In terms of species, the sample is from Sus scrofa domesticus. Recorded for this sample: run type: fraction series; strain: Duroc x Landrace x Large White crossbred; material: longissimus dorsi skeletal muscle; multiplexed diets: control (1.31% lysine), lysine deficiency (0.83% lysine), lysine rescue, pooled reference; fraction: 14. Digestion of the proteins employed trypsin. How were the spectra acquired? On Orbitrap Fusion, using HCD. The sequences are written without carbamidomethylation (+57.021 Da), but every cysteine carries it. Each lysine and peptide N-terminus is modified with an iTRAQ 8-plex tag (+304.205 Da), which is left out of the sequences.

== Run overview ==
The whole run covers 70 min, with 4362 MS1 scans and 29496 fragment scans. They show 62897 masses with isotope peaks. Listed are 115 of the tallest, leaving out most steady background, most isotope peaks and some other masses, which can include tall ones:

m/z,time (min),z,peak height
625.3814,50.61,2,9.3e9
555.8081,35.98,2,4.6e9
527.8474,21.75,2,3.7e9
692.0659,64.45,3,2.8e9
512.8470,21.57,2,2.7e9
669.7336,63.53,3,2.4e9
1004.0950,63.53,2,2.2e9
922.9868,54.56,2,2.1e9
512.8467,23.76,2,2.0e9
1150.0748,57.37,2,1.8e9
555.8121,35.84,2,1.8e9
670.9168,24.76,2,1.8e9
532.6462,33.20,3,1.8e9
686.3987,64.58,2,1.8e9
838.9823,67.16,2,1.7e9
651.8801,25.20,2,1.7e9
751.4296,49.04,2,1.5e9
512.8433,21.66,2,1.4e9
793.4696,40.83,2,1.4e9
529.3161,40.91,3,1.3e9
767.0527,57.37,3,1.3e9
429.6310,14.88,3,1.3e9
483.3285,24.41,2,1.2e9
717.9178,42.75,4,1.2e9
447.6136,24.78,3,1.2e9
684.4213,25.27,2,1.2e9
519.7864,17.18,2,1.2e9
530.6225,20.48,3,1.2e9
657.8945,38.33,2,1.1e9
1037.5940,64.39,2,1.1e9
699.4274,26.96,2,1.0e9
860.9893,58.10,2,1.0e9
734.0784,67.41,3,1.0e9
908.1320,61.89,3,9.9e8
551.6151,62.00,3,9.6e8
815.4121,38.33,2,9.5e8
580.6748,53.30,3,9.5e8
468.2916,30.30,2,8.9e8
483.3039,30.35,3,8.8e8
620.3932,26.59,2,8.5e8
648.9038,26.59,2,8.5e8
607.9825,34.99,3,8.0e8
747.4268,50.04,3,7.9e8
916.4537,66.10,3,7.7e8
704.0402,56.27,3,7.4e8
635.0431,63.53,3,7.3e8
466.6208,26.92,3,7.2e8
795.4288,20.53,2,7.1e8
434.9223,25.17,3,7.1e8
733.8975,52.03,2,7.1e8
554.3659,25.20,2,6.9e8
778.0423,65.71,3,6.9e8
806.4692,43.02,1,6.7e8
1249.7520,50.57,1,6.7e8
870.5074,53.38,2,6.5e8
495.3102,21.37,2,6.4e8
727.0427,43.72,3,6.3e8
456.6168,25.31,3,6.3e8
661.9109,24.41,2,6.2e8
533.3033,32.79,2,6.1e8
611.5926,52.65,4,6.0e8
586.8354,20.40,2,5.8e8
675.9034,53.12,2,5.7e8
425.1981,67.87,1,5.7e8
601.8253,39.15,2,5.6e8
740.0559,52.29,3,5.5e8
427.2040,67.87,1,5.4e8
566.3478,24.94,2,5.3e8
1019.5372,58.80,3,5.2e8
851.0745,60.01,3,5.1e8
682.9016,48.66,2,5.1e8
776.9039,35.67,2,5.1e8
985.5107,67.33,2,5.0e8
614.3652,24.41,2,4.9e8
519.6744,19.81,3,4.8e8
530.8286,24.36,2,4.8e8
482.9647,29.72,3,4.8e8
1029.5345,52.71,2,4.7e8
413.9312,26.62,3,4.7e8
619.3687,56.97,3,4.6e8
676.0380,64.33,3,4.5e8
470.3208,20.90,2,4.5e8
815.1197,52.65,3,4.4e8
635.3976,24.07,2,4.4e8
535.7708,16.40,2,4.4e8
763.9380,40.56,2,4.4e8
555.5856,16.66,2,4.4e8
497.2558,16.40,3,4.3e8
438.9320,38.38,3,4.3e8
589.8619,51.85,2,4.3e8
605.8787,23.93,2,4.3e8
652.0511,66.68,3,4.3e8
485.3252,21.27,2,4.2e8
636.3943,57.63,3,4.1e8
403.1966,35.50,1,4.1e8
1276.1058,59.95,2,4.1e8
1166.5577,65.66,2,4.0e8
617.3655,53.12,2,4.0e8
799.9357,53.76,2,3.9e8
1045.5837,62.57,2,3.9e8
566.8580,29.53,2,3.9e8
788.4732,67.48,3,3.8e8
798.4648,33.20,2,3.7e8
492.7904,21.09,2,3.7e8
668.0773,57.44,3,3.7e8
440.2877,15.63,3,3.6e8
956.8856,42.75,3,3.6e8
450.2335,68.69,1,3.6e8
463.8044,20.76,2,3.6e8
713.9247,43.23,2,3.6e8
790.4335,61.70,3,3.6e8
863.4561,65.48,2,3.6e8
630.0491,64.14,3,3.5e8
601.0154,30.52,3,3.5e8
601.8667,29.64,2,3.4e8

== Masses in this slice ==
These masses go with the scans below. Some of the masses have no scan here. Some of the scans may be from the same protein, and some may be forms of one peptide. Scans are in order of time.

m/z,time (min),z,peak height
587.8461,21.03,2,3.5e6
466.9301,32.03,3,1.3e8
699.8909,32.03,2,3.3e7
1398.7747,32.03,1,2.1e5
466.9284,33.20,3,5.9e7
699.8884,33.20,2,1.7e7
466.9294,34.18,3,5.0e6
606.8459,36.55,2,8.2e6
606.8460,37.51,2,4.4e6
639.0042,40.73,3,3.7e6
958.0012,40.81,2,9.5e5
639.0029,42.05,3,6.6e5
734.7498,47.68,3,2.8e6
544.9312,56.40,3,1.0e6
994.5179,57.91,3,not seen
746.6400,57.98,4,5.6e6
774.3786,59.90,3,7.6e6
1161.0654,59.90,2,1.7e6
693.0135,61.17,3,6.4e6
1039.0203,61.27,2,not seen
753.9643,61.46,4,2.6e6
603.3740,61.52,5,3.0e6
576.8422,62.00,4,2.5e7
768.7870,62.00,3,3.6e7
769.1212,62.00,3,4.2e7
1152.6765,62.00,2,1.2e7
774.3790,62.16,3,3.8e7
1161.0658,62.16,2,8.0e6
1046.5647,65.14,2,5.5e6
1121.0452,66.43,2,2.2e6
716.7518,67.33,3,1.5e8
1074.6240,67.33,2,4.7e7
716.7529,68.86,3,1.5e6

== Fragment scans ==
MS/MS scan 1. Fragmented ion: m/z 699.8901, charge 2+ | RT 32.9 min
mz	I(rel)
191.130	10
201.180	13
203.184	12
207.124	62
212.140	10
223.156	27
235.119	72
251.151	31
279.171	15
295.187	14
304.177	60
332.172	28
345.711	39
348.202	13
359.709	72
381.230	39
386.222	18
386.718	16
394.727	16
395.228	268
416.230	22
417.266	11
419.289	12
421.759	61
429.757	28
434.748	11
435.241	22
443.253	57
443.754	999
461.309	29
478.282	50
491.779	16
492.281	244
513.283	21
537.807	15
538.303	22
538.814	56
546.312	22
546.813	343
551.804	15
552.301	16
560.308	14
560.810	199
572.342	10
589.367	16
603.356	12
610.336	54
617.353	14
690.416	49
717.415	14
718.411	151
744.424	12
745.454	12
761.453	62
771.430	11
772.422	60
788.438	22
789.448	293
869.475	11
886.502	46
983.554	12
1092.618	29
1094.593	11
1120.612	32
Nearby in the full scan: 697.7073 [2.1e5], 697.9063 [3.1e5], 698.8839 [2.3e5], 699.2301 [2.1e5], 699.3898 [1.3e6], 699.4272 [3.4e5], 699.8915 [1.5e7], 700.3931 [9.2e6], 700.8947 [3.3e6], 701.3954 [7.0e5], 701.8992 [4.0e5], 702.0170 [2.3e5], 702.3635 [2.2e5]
Best hit: RQEAPPHIF
How sure: very high, 99%
From: Myosin-1 (MYH1, Q9TV61) (or a close relative)
Interpreted peaks: 443.75 = b5^2, 789.45 = b4, 395.23 = b4^2, 492.28 = b6^2, 560.81 = b7^2, 718.41 = b3, 235.12 = internal PH, 207.12 = internal PH-28, 761.45 = a4, 772.42 = b4-17, 610.34 = y5, 690.42 = a3, 886.50 = b5, 1120.61 = b7, 251.15 = internal HI, 1092.62 = a7, 461.31 = b1, 332.17 = internal PPH, 223.16 = internal HI-28, 416.23 = y3, 435.24 = b5-17^2, 513.28 = y4, 386.22 = b4-18^2, 552.30 = b7-17^2, 589.37 = b2, 386.72 = b4-17^2, 551.80 = b7-18^2, 279.17 = y2, 617.35 = b8^2, 348.20 = internal PHI, 983.55 = b6, 434.75 = b5-18^2, 771.43 = b4-18, 869.48 = b5-17, 572.34 = b2-17

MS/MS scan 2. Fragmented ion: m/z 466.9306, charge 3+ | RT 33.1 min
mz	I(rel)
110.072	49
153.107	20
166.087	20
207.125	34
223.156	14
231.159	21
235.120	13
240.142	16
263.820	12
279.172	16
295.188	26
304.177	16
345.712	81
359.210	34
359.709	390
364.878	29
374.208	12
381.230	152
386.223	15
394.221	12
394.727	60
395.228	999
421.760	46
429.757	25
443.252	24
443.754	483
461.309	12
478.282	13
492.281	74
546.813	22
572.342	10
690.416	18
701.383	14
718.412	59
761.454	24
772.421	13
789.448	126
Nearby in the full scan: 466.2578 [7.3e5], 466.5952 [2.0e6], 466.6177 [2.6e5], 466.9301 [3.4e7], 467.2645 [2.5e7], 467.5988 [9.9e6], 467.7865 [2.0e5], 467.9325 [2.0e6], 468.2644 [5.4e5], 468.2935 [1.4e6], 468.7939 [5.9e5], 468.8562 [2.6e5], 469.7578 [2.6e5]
Same neutral mass as scan 1, in a different charge state and at about the same time. Recurring here: that scan's b1, b3, b4, b4^2, b5^2, b6^2 and y2.
Best hit: RQEAPPHIF
How sure: very high, 99%
From: Myosin-1 (MYH1, Q9TV61) (or a close relative)
Interpreted peaks: 395.23 = b4^2, 443.75 = b5^2, 359.71 = b3^2, 789.45 = b4, 492.28 = b6^2, 718.41 = b3, 110.07 = H immonium, 207.13 = internal PH-28, 295.19 = b2^2, 761.45 = a4, 231.16 = b1^2, 166.09 = y1, 690.42 = a3, 279.17 = y2, 386.22 = b4-18^2, 701.38 = b3-17, 772.42 = b4-17, 235.12 = internal PH, 461.31 = b1, 572.34 = b2-17

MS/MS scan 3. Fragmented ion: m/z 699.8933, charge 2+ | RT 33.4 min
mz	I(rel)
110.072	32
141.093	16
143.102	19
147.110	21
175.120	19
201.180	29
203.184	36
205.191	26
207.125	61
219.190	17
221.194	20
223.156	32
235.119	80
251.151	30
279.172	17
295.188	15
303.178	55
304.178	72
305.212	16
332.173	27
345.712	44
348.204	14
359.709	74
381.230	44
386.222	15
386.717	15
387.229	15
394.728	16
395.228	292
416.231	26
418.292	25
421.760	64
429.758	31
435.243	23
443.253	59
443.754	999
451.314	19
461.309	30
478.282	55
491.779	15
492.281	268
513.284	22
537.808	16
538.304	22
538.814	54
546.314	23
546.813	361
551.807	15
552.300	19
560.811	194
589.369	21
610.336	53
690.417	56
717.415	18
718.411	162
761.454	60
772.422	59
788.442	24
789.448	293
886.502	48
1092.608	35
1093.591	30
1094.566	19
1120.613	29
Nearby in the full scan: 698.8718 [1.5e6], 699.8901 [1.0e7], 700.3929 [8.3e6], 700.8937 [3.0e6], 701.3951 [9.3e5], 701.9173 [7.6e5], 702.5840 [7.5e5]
Same neutral mass as scan 2, in a different charge state and at about the same time. Recurring here: scan 2's b1, b3, b4, b4^2, b5^2, b6^2 and y2.
Best hit: RQEAPPHIF
How sure: very high, 99%
From: Myosin-1 (MYH1, Q9TV61) (or a close relative)
Interpreted peaks: 443.75 = b5^2, 789.45 = b4, 395.23 = b4^2, 492.28 = b6^2, 560.81 = b7^2, 718.41 = b3, 235.12 = internal PH, 207.13 = internal PH-28, 761.45 = a4, 772.42 = b4-17, 690.42 = a3, 610.34 = y5, 886.50 = b5, 110.07 = H immonium, 223.16 = internal HI-28, 251.15 = internal HI, 461.31 = b1, 1120.61 = b7, 332.17 = internal PPH, 416.23 = y3, 435.24 = b5-17^2, 513.28 = y4, 589.37 = b2, 552.30 = b7-17^2, 279.17 = y2, 305.21 = cleaved tag, 386.22 = b4-18^2, 386.72 = b4-17^2, 551.81 = b7-18^2, 348.20 = internal PHI

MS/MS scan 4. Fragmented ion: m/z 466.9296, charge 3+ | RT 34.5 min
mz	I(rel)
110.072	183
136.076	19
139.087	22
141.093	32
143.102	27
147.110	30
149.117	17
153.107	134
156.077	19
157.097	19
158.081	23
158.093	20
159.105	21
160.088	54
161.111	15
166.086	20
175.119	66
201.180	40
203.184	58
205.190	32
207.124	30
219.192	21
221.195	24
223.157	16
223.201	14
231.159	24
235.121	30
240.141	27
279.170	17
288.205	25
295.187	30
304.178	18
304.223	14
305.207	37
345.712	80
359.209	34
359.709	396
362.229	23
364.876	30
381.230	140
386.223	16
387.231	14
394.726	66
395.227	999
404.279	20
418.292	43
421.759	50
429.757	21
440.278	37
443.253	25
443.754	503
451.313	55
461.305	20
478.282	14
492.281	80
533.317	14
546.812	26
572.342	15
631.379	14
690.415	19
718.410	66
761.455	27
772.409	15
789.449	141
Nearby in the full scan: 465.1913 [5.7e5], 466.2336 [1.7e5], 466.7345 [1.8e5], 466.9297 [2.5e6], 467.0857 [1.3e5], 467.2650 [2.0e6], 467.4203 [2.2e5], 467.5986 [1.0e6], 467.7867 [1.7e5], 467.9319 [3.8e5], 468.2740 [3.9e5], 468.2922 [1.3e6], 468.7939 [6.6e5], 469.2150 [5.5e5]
Same neutral mass as scan 1, in a different charge state, but 2 min later. The peaks in common include that scan's b3, b4, b4^2, b5^2, b6^2 and y2.
Best hit: RQEAPPHIF
How sure: very high, 99%
From: Myosin-1 (MYH1, Q9TV61) (or a close relative)
Interpreted peaks: 395.23 = b4^2, 443.75 = b5^2, 359.71 = b3^2, 110.07 = H immonium, 789.45 = b4, 492.28 = b6^2, 718.41 = b3, 295.19 = b2^2, 761.46 = a4, 231.16 = b1^2, 166.09 = y1, 690.42 = a3, 279.17 = y2, 386.22 = b4-18^2, 572.34 = b2-17

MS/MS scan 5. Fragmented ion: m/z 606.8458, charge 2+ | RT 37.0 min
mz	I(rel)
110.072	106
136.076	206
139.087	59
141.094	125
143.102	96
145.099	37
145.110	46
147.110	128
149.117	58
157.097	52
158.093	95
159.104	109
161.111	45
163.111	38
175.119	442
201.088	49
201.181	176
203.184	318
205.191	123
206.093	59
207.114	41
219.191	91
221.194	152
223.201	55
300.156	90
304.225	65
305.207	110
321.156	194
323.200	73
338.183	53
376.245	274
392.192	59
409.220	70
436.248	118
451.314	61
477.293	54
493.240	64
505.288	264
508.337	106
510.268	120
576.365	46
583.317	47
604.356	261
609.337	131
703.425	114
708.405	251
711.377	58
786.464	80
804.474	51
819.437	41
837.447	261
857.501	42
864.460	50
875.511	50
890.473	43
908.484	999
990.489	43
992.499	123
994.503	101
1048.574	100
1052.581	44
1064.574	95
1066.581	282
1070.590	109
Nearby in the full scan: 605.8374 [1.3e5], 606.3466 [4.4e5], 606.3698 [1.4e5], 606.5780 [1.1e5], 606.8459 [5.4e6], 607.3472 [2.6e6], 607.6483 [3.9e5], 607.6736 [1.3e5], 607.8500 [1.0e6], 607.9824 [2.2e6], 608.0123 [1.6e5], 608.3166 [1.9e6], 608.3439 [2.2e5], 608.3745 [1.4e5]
Best hit: AEVVTAYR
How sure: very high, 99%
From: Myosin-1 (MYH1, Q9TV61) (or a close relative)
Interpreted peaks: 175.12 = y1, 376.25 = b1, 505.29 = b2, 837.45 = y7, 604.36 = b3, 708.41 = y6, 136.08 = Y immonium, 321.16 = y2-17, 609.34 = y5, 510.27 = y4, 703.43 = b4, 158.09 = y1-17, 786.46 = b5-18, 409.22 = y3, 493.24 = y4-17, 392.19 = y3-17, 477.29 = a2, 338.18 = y2, 804.47 = b5, 875.51 = b6, 576.37 = a3, 857.50 = b6-18, 819.44 = y7-18

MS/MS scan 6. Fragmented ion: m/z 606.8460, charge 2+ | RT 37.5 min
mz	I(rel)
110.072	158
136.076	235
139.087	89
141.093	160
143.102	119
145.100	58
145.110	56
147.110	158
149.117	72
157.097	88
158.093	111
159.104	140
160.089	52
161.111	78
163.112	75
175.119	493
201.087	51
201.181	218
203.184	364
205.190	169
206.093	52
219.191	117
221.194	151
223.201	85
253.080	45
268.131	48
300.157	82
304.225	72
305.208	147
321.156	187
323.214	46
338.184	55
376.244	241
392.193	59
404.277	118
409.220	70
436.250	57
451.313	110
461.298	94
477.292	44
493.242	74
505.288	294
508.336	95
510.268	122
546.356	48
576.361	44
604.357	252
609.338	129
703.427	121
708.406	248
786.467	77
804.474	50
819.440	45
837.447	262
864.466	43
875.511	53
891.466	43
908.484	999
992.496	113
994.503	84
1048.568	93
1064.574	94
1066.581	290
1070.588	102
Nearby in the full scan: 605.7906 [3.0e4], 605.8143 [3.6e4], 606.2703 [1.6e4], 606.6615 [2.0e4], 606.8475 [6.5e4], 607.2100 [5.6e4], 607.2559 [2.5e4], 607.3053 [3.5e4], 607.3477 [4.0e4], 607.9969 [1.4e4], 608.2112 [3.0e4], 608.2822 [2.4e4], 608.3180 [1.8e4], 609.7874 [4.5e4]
The same precursor as scan 5 and at about the same time. Recurring here: scan 5's b6, y1, y2, y3, y4, y5, y6 and y7.
Best hit: AEVVTAYR
How sure: very high, 99%
From: Myosin-1 (MYH1, Q9TV61) (or a close relative)
Interpreted peaks: 175.12 = y1, 505.29 = b2, 837.45 = y7, 604.36 = b3, 708.41 = y6, 376.24 = b1, 136.08 = Y immonium, 321.16 = y2-17, 609.34 = y5, 510.27 = y4, 703.43 = b4, 158.09 = y1-17, 786.47 = b5-18, 493.24 = y4-17, 409.22 = y3, 392.19 = y3-17, 338.18 = y2, 875.51 = b6, 804.47 = b5, 819.44 = y7-18, 576.36 = a3, 477.29 = a2

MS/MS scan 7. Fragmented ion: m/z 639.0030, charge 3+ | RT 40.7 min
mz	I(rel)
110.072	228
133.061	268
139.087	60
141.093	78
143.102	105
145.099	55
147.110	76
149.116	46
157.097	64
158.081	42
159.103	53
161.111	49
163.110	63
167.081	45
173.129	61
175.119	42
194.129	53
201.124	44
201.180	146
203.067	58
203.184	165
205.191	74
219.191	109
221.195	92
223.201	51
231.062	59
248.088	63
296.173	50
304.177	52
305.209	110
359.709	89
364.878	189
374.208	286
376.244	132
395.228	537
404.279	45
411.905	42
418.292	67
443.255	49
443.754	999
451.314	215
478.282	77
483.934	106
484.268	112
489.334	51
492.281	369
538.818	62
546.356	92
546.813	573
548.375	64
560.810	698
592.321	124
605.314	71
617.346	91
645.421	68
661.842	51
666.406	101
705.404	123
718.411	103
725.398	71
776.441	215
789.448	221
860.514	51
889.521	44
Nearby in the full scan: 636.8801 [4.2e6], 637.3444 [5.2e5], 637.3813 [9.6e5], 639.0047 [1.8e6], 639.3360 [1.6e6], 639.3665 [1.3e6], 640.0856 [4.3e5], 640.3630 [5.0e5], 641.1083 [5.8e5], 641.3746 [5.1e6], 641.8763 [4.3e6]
Against scan 3, the neutral mass is about 516.22 Da heavier. Recurring here: that scan's b3, b4, b4^2, b5^2, b6^2 and b7^2.
Best hit: RQEAPPHIFSISDN
How sure: very high, 99%
From: Myosin-1 (MYH1, Q9TV61) (or a close relative)
Interpreted peaks: 443.75 = b5^2, 560.81 = b7^2, 395.23 = b4^2, 492.28 = b6^2, 133.06 = y1, 110.07 = H immonium, 789.45 = b4, 592.32 = internal PPHIF, 305.21 = cleaved tag, 718.41 = b3, 617.35 = b8^2, 359.71 = b3^2, 725.40 = b10-18^2, 248.09 = y2, 173.13 = internal SI-28, 231.06 = y2-17, 203.07 = internal SD, 201.12 = internal SI

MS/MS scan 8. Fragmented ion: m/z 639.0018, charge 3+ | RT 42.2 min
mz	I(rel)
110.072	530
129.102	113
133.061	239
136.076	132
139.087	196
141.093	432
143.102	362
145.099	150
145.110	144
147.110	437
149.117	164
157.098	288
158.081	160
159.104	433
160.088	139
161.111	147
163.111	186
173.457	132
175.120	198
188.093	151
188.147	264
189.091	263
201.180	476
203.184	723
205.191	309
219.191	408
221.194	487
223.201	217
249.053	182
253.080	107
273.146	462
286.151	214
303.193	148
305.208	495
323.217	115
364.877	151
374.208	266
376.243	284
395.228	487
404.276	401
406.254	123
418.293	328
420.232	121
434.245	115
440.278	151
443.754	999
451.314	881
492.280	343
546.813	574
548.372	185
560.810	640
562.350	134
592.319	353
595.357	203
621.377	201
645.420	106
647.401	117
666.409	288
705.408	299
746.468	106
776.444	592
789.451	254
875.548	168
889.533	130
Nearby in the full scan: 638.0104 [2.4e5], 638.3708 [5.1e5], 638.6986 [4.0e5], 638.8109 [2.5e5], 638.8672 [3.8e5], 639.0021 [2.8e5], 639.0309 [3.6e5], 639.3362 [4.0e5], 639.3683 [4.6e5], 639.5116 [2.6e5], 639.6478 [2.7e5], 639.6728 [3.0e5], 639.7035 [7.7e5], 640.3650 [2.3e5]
Best hit: RQEAPPHIFSISDN
How sure: low, 40%
From: Myosin-1 (MYH1, Q9TV61) (or a close relative), if the peptide is right
Interpreted peaks: 443.75 = b5^2, 560.81 = b7^2, 110.07 = H immonium, 395.23 = b4^2, 492.28 = b6^2, 789.45 = b4, 133.06 = y1

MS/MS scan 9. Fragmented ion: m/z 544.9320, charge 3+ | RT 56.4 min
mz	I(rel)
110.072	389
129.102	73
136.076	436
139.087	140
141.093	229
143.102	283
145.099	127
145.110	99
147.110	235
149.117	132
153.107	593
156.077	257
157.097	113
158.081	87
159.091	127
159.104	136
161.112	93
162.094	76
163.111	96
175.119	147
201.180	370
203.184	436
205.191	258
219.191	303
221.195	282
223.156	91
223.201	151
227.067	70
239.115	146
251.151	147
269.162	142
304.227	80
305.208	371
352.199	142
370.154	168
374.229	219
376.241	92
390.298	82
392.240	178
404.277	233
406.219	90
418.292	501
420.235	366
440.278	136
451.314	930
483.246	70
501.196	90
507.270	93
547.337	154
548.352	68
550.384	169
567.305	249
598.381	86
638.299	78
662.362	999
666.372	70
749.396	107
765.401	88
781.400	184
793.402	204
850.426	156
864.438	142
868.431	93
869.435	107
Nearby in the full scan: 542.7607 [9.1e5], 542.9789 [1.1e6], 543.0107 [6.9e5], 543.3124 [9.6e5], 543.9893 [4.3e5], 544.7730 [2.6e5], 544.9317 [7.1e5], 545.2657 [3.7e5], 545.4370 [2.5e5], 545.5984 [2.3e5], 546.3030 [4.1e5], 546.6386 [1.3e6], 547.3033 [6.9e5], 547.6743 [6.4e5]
Best hit: IEDMAMMTHLH
How sure: very high, 99%
From: Myosin-1 (MYH1, Q9TV61) (or a close relative)
Interpreted peaks: 662.36 = b3, 418.29 = b1, 110.07 = H immonium, 156.08 = y1, 793.40 = b4, 370.15 = internal MTH, 547.34 = b2, 251.15 = y2-18, 864.44 = b5, 269.16 = y2, 352.20 = internal THL, 507.27 = y4, 406.22 = y3, 501.20 = internal MMTH, 390.30 = a1, 638.30 = y5

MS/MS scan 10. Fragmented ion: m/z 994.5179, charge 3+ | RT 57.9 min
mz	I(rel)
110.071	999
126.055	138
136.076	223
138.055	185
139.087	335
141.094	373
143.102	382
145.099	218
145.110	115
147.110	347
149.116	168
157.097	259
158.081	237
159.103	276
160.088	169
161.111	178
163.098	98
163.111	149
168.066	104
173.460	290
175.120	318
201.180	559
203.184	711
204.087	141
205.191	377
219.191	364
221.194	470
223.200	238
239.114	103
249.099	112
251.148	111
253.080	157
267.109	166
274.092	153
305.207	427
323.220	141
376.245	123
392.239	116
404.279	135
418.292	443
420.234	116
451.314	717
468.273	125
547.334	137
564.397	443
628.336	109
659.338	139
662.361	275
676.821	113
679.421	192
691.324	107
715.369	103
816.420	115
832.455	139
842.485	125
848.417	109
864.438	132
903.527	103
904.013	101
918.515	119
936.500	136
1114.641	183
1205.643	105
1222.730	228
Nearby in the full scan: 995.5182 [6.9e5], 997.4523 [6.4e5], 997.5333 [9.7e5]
Best hit: IEDMAMM[Oxidation]THLHEPAVLYN[Deamidated]LK
How sure: low, 40%
Lower-ranked matches: IEDMAM[Oxidation]MTHLHEPAVLYN[Deamidated]LK (low, 40%)
Positional isomers that this scan does not fully resolve.
From: Myosin-1 (MYH1, Q9TV61) (or a close relative)
Interpreted peaks, taking the likeliest candidate: 110.07 = H immonium, 451.31 = y1, 418.29 = b1, 564.40 = y2, 662.36 = b3, 1222.73 = y8, 136.08 = Y immonium, 679.42 = y3, 659.34 = internal PAVLYN[Deamidated], 547.33 = b2, 864.44 = b5, 842.49 = y4

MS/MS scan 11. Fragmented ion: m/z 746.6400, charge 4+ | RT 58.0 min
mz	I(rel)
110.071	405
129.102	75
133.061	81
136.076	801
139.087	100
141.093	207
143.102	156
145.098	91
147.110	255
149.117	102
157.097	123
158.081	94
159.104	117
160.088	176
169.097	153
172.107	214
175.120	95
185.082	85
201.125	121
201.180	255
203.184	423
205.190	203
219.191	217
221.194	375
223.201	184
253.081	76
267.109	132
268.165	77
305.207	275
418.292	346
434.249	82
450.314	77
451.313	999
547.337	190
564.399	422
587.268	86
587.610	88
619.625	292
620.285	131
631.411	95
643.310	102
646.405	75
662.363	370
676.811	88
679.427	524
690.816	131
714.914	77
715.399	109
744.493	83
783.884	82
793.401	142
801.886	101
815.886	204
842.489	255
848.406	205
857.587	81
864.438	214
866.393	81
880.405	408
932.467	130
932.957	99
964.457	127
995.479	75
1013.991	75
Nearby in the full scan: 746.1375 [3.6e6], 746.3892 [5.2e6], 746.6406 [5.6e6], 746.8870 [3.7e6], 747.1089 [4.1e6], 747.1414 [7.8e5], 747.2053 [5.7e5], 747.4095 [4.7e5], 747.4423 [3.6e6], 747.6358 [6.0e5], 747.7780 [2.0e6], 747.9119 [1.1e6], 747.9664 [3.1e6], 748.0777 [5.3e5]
Best hit: IEDMAMM[Oxidation]THLHEPAVLYN[Deamidated]LK via the M+2 peak
How sure: high, 90%
From: Myosin-1 (MYH1, Q9TV61) (or a close relative)
Interpreted peaks: 451.31 = y1, 136.08 = Y immonium, 679.43 = y3, 564.40 = y2, 880.41 = b12^2, 110.07 = H immonium, 662.36 = b3, 418.29 = b1, 619.63 = b13^3, 842.49 = y4, 864.44 = b5, 815.89 = b11^2, 547.34 = b2, 169.10 = internal PA, 793.40 = b4, 267.11 = internal HE, 690.82 = b9^2, 964.46 = b14^2, 643.31 = b14^3, 587.27 = b12^3, 268.17 = internal PAV, 1013.99 = b15^2, 995.48 = b6

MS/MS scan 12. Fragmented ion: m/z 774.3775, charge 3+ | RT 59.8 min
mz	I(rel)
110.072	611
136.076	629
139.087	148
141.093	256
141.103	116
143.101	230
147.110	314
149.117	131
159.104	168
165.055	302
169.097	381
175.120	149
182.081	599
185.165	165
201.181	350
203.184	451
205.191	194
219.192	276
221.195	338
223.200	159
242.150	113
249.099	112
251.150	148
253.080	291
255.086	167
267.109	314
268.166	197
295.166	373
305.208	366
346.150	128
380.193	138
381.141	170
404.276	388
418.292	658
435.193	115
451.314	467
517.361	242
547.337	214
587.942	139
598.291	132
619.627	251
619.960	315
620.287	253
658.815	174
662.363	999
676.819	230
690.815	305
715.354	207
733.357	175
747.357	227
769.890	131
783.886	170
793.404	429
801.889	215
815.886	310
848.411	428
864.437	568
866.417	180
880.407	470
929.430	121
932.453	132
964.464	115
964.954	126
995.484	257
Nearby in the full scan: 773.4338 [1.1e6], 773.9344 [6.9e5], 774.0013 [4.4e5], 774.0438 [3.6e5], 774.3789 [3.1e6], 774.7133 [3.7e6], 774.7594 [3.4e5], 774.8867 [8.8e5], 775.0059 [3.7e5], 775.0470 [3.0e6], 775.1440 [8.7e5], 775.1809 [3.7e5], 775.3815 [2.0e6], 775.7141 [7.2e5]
Relative to scan 9, the neutral mass is about 688.34 Da heavier. Shared peaks include scan 9's b1, b2, b3, b4 and b5.
Best hit: IEDMAMM[Oxidation]THLHEPAVLY
How sure: high, 90%
From: Myosin-1 (MYH1, Q9TV61) (or a close relative)
Interpreted peaks: 662.36 = b3, 418.29 = b1, 136.08 = Y immonium, 110.07 = H immonium, 182.08 = y1, 864.44 = b5, 880.41 = b12^2, 793.40 = b4, 295.17 = y2, 815.89 = b11^2, 690.82 = b9^2, 995.48 = b6, 747.36 = b10^2, 547.34 = b2, 268.17 = internal PAV, 380.19 = internal LHE, 964.46 = b14^2

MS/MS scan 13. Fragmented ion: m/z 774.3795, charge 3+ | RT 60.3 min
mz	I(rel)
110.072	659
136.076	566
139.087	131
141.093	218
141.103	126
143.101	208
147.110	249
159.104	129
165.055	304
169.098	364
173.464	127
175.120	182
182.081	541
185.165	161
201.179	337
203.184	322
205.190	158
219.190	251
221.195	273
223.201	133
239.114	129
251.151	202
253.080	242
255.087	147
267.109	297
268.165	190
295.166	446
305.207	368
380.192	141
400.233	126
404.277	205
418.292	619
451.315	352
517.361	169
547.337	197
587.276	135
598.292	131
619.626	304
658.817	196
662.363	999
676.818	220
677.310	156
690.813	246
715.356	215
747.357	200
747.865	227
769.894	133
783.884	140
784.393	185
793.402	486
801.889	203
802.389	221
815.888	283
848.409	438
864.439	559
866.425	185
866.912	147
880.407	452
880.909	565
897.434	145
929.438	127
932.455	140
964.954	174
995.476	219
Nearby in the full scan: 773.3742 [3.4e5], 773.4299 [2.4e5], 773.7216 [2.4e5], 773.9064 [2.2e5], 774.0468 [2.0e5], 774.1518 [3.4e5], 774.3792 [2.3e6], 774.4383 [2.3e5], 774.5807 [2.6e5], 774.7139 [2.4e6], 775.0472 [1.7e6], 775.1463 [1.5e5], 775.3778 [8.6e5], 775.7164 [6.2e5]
Same precursor as scan 12. Recurring here: scan 12's b5, b6, b9^2, b10^2, b11^2, b12^2, y1 and y2.
Best hit: IEDMAMM[Oxidation]THLHEPAVLY
How sure: high, 90%
Lower-ranked matches: IEDMAMMTH[Oxidation]LHEPAVLY (very low, 5%)
Positional isomers that this scan does not fully resolve.
From: Myosin-1 (MYH1, Q9TV61) (or a close relative)
Interpreted peaks, taking the likeliest candidate: 662.36 = b3, 110.07 = H immonium, 418.29 = b1, 136.08 = Y immonium, 880.91 = b12^2 isotope, 864.44 = b5, 182.08 = y1, 793.40 = b4, 880.41 = b12^2, 295.17 = y2, 815.89 = b11^2, 690.81 = b9^2, 995.48 = b6, 747.36 = b10^2, 547.34 = b2, 268.17 = internal PAV, 380.19 = internal LHE

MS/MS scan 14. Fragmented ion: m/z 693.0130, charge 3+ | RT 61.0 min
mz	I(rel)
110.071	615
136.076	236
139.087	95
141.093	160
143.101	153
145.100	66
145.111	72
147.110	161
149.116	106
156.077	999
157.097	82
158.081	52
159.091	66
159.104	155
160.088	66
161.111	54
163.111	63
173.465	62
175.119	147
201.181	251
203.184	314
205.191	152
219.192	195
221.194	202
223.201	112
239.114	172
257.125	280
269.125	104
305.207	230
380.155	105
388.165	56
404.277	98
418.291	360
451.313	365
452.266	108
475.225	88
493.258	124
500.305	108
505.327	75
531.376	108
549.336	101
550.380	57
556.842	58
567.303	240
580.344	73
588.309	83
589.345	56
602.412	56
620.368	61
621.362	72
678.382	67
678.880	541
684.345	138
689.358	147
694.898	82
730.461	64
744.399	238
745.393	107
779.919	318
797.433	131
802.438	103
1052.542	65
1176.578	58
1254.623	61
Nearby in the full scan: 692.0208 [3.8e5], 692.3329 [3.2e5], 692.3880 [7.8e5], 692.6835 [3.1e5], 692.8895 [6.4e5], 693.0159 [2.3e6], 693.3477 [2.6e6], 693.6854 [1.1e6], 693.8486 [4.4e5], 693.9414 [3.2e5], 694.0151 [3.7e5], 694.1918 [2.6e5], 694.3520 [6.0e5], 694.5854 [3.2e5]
Best hit: FDKIEDMAMMTH
How sure: very high, 99%
From: Myosin-1 (MYH1, Q9TV61) (or a close relative)
Interpreted peaks: 156.08 = y1, 110.07 = H immonium, 678.88 = b6^2, 779.92 = b8^2, 257.13 = y2, 567.30 = b2, 744.40 = b7^2, 239.11 = y2-18, 500.31 = b3^2, 621.36 = b5^2, 556.84 = b4^2, 388.17 = y3

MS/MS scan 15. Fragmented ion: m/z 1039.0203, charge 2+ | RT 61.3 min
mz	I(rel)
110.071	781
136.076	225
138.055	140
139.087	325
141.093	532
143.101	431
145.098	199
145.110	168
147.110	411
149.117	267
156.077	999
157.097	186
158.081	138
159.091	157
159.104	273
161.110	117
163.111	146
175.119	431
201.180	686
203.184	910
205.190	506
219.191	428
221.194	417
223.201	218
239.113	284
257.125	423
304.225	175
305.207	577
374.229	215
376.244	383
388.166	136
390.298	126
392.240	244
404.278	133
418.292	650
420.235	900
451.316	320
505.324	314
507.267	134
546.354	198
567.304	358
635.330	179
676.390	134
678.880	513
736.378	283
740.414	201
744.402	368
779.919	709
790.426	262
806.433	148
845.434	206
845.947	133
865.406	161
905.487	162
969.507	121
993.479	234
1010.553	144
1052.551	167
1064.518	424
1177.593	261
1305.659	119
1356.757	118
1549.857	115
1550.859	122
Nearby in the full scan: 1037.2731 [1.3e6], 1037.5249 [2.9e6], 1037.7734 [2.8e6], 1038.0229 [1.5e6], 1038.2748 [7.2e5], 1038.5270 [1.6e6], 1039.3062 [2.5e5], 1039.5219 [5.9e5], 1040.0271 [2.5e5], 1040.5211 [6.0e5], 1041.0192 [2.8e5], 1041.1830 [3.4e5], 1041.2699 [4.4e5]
The same neutral mass as scan 14, at another charge and at about the same time. Shared peaks include that scan's b2, b6^2, b7^2, b8^2, y1, y2 and y3.
Best hit: FDKIEDMAMMTH
How sure: very high, 99%
From: Myosin-1 (MYH1, Q9TV61) (or a close relative)
Interpreted peaks: 156.08 = y1, 110.07 = H immonium, 779.92 = b8^2, 678.88 = b6^2, 257.13 = y2, 744.40 = b7^2, 567.30 = b2, 239.11 = y2-18, 845.43 = b9^2, 388.17 = y3, 1356.76 = b6

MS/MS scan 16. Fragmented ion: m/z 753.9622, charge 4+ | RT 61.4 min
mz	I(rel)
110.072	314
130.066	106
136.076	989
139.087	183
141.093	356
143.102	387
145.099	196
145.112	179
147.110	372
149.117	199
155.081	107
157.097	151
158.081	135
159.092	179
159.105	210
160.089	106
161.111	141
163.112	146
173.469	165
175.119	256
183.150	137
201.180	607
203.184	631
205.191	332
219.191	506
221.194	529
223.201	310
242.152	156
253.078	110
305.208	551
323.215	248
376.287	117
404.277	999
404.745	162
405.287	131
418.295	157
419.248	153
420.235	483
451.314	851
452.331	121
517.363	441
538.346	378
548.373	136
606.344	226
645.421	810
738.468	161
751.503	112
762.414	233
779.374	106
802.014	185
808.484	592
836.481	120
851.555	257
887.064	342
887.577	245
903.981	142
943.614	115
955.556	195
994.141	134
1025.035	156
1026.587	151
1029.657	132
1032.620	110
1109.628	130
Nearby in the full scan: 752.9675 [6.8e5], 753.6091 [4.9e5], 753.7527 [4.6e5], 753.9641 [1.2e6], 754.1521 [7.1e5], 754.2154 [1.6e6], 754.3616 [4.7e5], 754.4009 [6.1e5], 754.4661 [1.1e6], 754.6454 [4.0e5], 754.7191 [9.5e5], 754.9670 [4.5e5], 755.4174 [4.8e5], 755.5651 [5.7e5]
Best hit: VIQYFATIAVTGEKKK
How sure: very high, 99%
From: Myosin-1 (MYH1, Q9TV61) (or a close relative)
Interpreted peaks: 404.28 = b1, 136.08 = Y immonium, 451.31 = y1, 645.42 = b3, 808.48 = b4, 517.36 = b2, 887.06 = y8^2, 851.56 = y7^2, 955.56 = b5, 802.01 = y6^2, 1026.59 = b6, 994.14 = y10^2, 1029.66 = y11^2, 1109.63 = b7-18, 376.29 = a1, 943.61 = y9^2, 751.50 = y5^2

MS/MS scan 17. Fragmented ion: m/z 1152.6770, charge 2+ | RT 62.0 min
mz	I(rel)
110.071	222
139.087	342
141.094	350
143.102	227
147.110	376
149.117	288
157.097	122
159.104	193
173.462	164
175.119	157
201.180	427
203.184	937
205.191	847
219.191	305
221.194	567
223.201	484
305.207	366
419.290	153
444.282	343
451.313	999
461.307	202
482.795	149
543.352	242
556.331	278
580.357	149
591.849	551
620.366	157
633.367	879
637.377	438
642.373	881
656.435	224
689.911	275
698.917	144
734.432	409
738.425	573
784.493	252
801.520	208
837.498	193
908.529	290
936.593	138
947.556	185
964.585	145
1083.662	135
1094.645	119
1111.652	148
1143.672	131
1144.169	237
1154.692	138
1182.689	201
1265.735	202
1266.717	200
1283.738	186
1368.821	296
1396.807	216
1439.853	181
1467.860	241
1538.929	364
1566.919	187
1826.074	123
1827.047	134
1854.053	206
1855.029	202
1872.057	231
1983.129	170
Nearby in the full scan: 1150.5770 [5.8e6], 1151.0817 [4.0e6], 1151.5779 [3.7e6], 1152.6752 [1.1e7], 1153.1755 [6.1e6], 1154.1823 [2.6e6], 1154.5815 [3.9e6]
Best hit: RVIQYFATIAVTGEK
How sure: very high, 99%
From: Myosin-1 (MYH1, Q9TV61) (or a close relative)
Interpreted peaks: 451.31 = y1, 642.37 = b8^2, 633.37 = b8-18^2, 738.43 = y4, 591.85 = b7^2, 637.38 = y3, 734.43 = b10^2, 1538.93 = a11, 1368.82 = a9, 908.53 = y6, 689.91 = b9-18^2, 784.49 = b4-17, 543.35 = b2-17, 1467.86 = b10, 1144.17 = prec-17^2, 656.44 = b3-17, 1396.81 = b9, 801.52 = b4, 1854.05 = b14, 461.31 = b1, 1265.74 = b8-18, 1182.69 = b7, 1266.72 = b8-17, 837.50 = y5, 1566.92 = b11, 1283.74 = b8, 947.56 = b5-17, 1439.85 = a10, 580.36 = y2, 1111.65 = b6, 964.59 = b5, 698.92 = b9^2, 936.59 = a5, 1154.69 = a7, 1083.66 = a6, 1143.67 = prec-18^2

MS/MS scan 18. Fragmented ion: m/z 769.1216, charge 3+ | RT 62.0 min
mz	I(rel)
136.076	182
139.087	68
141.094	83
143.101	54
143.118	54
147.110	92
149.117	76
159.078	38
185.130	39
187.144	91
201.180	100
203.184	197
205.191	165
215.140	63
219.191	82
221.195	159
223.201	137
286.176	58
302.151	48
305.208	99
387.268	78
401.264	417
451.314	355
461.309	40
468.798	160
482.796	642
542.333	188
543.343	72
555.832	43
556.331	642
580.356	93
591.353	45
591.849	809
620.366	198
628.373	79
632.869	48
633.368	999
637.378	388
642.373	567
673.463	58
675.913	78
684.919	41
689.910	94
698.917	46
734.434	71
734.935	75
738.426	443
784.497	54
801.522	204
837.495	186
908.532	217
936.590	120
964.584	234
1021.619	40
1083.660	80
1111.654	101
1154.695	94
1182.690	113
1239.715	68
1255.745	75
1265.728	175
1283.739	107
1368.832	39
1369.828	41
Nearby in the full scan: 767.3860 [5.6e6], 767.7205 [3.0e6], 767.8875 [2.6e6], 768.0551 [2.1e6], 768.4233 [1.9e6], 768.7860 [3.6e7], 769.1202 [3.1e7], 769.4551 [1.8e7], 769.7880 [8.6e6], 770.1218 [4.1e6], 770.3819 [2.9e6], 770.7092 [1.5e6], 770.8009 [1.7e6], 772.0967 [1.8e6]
Best hit: RVIQYFATIAVTGEK via the M+1 peak
How sure: very high, 99%
From: Myosin-1 (MYH1, Q9TV61) (or a close relative)
Interpreted peaks: 633.37 = b8-18^2, 591.85 = b7^2, 482.80 = b5^2, 556.33 = b6^2, 642.37 = b8^2, 738.43 = y4, 401.26 = b4^2, 637.38 = y3, 451.31 = y1, 964.58 = b5, 908.53 = y6, 801.52 = b4, 837.50 = y5, 136.08 = Y immonium, 1265.73 = b8-18, 936.59 = a5, 1182.69 = b7, 1283.74 = b8, 1111.65 = b6, 689.91 = b9-18^2, 1154.70 = a7, 580.36 = y2, 187.14 = internal TI-28, 1083.66 = a6, 734.94 = b10^2 isotope, 1255.75 = a8, 734.43 = b10^2, 215.14 = internal TI, 286.18 = internal ATI, 673.46 = b3, 784.50 = b4-17, 698.92 = b9^2, 1021.62 = y7, 461.31 = b1, 185.13 = internal IA, 159.08 = internal TG

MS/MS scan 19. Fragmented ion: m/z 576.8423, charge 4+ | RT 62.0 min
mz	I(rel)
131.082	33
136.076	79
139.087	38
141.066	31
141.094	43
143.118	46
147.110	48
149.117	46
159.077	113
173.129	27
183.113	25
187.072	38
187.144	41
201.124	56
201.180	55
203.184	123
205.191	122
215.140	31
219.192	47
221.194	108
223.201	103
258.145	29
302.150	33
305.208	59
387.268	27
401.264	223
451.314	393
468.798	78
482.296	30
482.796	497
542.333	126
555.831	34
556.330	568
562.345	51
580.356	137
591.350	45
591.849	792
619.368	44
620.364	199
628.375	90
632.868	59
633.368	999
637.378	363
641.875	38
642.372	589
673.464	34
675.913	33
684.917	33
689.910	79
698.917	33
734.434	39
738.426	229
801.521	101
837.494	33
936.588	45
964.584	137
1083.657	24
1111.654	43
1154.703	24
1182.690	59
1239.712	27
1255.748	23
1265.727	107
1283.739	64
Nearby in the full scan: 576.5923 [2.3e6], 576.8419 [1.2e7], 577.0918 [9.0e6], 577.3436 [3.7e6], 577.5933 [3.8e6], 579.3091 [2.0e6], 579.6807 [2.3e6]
The same neutral mass as scan 17, in a different charge state and at about the same time. The peaks in common include scan 17's b8^2, b9^2, b10^2, y1, y2, y3, y4 and y5.
Best hit: RVIQYFATIAVTGEK
How sure: very high, 99%
From: Myosin-1 (MYH1, Q9TV61) (or a close relative)
Interpreted peaks: 633.37 = b8-18^2, 591.85 = b7^2, 642.37 = b8^2, 556.33 = b6^2, 482.80 = b5^2, 451.31 = y1, 637.38 = y3, 738.43 = y4, 401.26 = b4^2, 964.58 = b5, 580.36 = y2, 159.08 = internal TG, 1265.73 = b8-18, 801.52 = b4, 689.91 = b9-18^2, 136.08 = Y immonium, 1283.74 = b8, 1182.69 = b7, 201.12 = internal VT, 562.35 = y2-18, 936.59 = a5, 619.37 = y3-18, 1111.65 = b6, 187.14 = internal TI-28, 734.43 = b10^2, 187.07 = internal GE, 673.46 = b3, 131.08 = internal TG-28, 837.49 = y5, 698.92 = b9^2, 141.07 = internal TG-18, 215.14 = internal TI, 258.15 = internal VTG, 173.13 = internal VT-28, 183.11 = internal VT-18, 1083.66 = a6, 1255.75 = a8

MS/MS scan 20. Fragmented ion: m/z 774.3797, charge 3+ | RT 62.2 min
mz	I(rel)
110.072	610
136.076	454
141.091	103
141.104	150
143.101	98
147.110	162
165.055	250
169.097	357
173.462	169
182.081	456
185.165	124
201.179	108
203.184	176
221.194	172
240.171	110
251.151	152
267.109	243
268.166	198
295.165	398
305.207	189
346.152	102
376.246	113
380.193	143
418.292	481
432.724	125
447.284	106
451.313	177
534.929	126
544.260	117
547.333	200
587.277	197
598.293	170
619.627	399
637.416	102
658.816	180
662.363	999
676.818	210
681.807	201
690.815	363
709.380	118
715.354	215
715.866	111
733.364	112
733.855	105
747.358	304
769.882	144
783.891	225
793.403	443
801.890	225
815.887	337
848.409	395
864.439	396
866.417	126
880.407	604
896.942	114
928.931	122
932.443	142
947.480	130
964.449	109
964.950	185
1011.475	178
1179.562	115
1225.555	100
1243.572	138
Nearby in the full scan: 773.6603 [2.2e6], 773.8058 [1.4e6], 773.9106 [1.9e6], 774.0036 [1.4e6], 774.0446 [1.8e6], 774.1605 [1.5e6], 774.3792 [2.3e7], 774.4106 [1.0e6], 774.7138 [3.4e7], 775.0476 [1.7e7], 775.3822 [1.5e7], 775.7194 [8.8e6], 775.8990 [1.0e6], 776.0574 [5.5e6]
Same precursor as scan 13, but 2 min later. A modification may sit on another residue here, which would move the fragments between the two sites. The peaks in common include that scan's b4, b5, b9^2, b10^2, b11^2, b12^2, y1 and y2.
Best hit: IEDMAM[Oxidation]MTHLHEPAVLY
How sure: high, 95%
From: Myosin-1 (MYH1, Q9TV61) (or a close relative)
Interpreted peaks: 662.36 = b3, 110.07 = H immonium, 880.41 = b12^2, 418.29 = b1, 182.08 = y1, 136.08 = Y immonium, 793.40 = b4, 295.17 = y2, 864.44 = b5, 690.82 = b9^2, 169.10 = internal PA, 815.89 = b11^2, 747.36 = b10^2, 267.11 = internal HE, 681.81 = b9-18^2, 547.33 = b2, 268.17 = internal PAV, 964.95 = b14^2 isotope, 1011.48 = b6, 251.15 = internal HL, 380.19 = internal LHE, 1243.57 = b8, 947.48 = b6-64, 928.93 = b13^2, 1179.56 = b8-64, 964.45 = b14^2, 1225.56 = b8-18

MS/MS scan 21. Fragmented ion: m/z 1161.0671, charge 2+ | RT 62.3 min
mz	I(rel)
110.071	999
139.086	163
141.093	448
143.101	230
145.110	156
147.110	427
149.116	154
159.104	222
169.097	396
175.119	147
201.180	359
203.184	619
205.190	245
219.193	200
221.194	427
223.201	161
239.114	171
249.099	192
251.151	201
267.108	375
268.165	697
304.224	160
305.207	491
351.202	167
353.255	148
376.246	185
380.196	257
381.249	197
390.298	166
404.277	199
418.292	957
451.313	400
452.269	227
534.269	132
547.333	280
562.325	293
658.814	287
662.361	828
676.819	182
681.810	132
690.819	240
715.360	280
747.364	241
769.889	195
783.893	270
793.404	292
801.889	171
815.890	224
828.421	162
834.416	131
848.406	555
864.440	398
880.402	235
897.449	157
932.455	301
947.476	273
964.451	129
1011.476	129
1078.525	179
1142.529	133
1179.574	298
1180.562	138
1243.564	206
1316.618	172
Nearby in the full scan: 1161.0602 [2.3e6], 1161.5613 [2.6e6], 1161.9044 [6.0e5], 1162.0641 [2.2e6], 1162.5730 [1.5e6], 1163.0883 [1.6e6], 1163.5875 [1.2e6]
The same neutral mass as scan 20, in a different charge state and at about the same time. Shared peaks include scan 20's b5, b6, b8, b9^2, b10^2, b11^2, b12^2 and b14^2.
Best hit: IEDMAM[Oxidation]MTHLHEPAVLY
How sure: high, 95%
From: Myosin-1 (MYH1, Q9TV61) (or a close relative)
Interpreted peaks: 110.07 = H immonium, 418.29 = b1, 662.36 = b3, 268.17 = internal PAV, 864.44 = b5, 562.33 = y5, 793.40 = b4, 547.33 = b2, 947.48 = b6-64, 747.36 = b10^2, 690.82 = b9^2, 880.40 = b12^2, 815.89 = b11^2, 1243.56 = b8, 381.25 = internal PAVL, 1078.53 = b7-64, 1316.62 = b9-64, 390.30 = a1, 828.42 = y7, 1142.53 = b7, 681.81 = b9-18^2, 964.45 = b14^2, 1011.48 = b6

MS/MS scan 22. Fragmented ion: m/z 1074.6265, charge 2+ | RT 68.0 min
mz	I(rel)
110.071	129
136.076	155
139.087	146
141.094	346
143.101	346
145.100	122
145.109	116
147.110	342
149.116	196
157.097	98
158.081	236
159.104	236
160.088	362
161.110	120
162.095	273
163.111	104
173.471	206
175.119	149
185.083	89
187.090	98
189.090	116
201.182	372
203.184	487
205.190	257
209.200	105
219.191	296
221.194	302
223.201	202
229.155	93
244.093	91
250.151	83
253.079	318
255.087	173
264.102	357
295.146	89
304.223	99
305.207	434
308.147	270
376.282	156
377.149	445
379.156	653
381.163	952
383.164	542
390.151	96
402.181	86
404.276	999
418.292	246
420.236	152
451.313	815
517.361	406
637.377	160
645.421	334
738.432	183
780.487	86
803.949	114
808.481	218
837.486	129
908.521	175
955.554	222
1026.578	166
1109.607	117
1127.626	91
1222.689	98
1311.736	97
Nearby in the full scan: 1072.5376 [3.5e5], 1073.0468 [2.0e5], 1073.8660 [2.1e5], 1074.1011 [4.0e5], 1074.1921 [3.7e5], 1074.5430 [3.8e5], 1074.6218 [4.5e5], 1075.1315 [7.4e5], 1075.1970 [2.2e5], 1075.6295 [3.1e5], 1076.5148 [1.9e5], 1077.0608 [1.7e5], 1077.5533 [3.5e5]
Compared with scan 17, this peptide measures about 156.10 Da lighter. The peaks in common include scan 17's y1, y3, y4, y5 and y6. Moved by the same mass: scan 17's b4 to 645.42 (b3 here), b5 to 808.48 (b4 here), b6 to 955.55 (b5 here), b7 to 1026.58 (b6 here), b8 to 1127.63 (b7 here).
Best hit: VIQYFATIAVTGEK
How sure: very high, 99%
From: Myosin-1 (MYH1, Q9TV61) (or a close relative)
Interpreted peaks: 404.28 = b1, 451.31 = y1, 305.21 = cleaved tag, 517.36 = b2, 645.42 = b3, 955.55 = b5, 808.48 = b4, 738.43 = y4, 908.52 = y6, 1026.58 = b6, 637.38 = y3, 376.28 = a1, 136.08 = Y immonium, 837.49 = y5, 1109.61 = b7-18, 1222.69 = b8-18, 1311.74 = b9, 1127.63 = b7, 780.49 = a4

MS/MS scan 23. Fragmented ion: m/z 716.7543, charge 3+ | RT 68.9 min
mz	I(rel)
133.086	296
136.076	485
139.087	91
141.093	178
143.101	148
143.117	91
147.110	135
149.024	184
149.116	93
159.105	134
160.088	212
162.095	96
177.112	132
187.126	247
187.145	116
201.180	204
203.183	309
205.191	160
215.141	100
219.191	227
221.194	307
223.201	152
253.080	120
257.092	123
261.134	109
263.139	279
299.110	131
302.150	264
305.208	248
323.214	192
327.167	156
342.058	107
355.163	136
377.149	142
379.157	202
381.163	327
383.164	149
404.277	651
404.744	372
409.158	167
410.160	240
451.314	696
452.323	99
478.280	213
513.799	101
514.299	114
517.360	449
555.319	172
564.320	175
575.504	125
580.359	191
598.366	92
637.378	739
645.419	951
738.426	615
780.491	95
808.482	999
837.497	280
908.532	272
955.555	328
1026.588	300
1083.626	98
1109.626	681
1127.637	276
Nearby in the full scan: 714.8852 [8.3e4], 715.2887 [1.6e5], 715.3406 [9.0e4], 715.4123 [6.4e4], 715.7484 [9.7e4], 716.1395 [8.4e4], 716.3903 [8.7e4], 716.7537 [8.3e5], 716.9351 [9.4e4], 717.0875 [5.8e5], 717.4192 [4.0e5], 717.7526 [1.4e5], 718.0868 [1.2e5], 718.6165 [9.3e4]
The same neutral mass as scan 22, in a different charge state. Shared peaks include that scan's b5, b6, b7, y1, y3, y4, y5 and y6.
Best hit: VIQYFATIAVTGEK
How sure: very high, 99%
From: Myosin-1 (MYH1, Q9TV61) (or a close relative)
Interpreted peaks: 808.48 = b4, 645.42 = b3, 637.38 = y3, 451.31 = y1, 1109.63 = b7-18, 404.28 = b1, 738.43 = y4, 136.08 = Y immonium, 517.36 = b2, 955.56 = b5, 1026.59 = b6, 837.50 = y5, 1127.64 = b7, 908.53 = y6, 580.36 = y2, 780.49 = a4

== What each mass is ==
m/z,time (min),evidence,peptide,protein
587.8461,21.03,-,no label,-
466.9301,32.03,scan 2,RQEAPPHIF,MYH1 (or a close relative)
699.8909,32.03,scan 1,RQEAPPHIF,MYH1 (or a close relative)
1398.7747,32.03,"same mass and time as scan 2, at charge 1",RQEAPPHIF,MYH1 (or a close relative)
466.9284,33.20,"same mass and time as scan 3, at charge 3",RQEAPPHIF,MYH1 (or a close relative)
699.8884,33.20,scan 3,RQEAPPHIF,MYH1 (or a close relative)
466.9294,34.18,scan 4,RQEAPPHIF,MYH1 (or a close relative)
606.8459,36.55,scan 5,AEVVTAYR,MYH1 (or a close relative)
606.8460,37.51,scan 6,AEVVTAYR,MYH1 (or a close relative)
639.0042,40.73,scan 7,RQEAPPHIFSISDN,MYH1 (or a close relative)
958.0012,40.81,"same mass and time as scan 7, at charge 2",RQEAPPHIFSISDN,MYH1 (or a close relative)
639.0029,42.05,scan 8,RQEAPPHIFSISDN (only a guess),"MYH1 (or a close relative), if the peptide is right"
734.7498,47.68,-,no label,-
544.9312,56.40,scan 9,IEDMAMMTHLH,MYH1 (or a close relative)
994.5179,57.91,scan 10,IEDMAMM[Oxidation]THLHEPAVLYN[Deamidated]LK (site uncertain),MYH1 (or a close relative)
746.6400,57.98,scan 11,IEDMAMM[Oxidation]THLHEPAVLYN[Deamidated]LK via the M+2 peak,MYH1 (or a close relative)
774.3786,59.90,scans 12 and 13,IEDMAMM[Oxidation]THLHEPAVLY,MYH1 (or a close relative)
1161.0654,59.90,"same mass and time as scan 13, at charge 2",IEDMAMM[Oxidation]THLHEPAVLY (site uncertain),MYH1 (or a close relative)
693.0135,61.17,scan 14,FDKIEDMAMMTH,MYH1 (or a close relative)
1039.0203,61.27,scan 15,FDKIEDMAMMTH,MYH1 (or a close relative)
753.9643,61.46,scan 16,VIQYFATIAVTGEKKK,MYH1 (or a close relative)
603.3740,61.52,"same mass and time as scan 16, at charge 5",VIQYFATIAVTGEKKK,MYH1 (or a close relative)
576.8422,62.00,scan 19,RVIQYFATIAVTGEK,MYH1 (or a close relative)
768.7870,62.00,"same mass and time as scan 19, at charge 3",RVIQYFATIAVTGEK,MYH1 (or a close relative)
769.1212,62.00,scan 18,RVIQYFATIAVTGEK via the M+1 peak,MYH1 (or a close relative)
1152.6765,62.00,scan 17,RVIQYFATIAVTGEK,MYH1 (or a close relative)
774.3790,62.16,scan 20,IEDMAM[Oxidation]MTHLHEPAVLY,MYH1 (or a close relative)
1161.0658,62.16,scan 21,IEDMAM[Oxidation]MTHLHEPAVLY,MYH1 (or a close relative)
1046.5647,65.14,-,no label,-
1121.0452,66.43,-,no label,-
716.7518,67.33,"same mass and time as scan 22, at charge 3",VIQYFATIAVTGEK,MYH1 (or a close relative)
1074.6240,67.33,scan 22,VIQYFATIAVTGEK,MYH1 (or a close relative)
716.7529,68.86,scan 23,VIQYFATIAVTGEK,MYH1 (or a close relative)

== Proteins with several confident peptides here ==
- Scans 1, 2, 3, 4, 5, 6, 7, 9, 10, 11, 12, 13, 14, 15, 16, 17, 18, 19, 20, 21, 22 and 23: 10 peptides of Myosin-1 (MYH1, Q9TV61). These scans cover residues 85-107, 137-144, 148-161 and 191-207 of its 1939 residues. Each could also come from a close relative. Scan 8 may belong here too.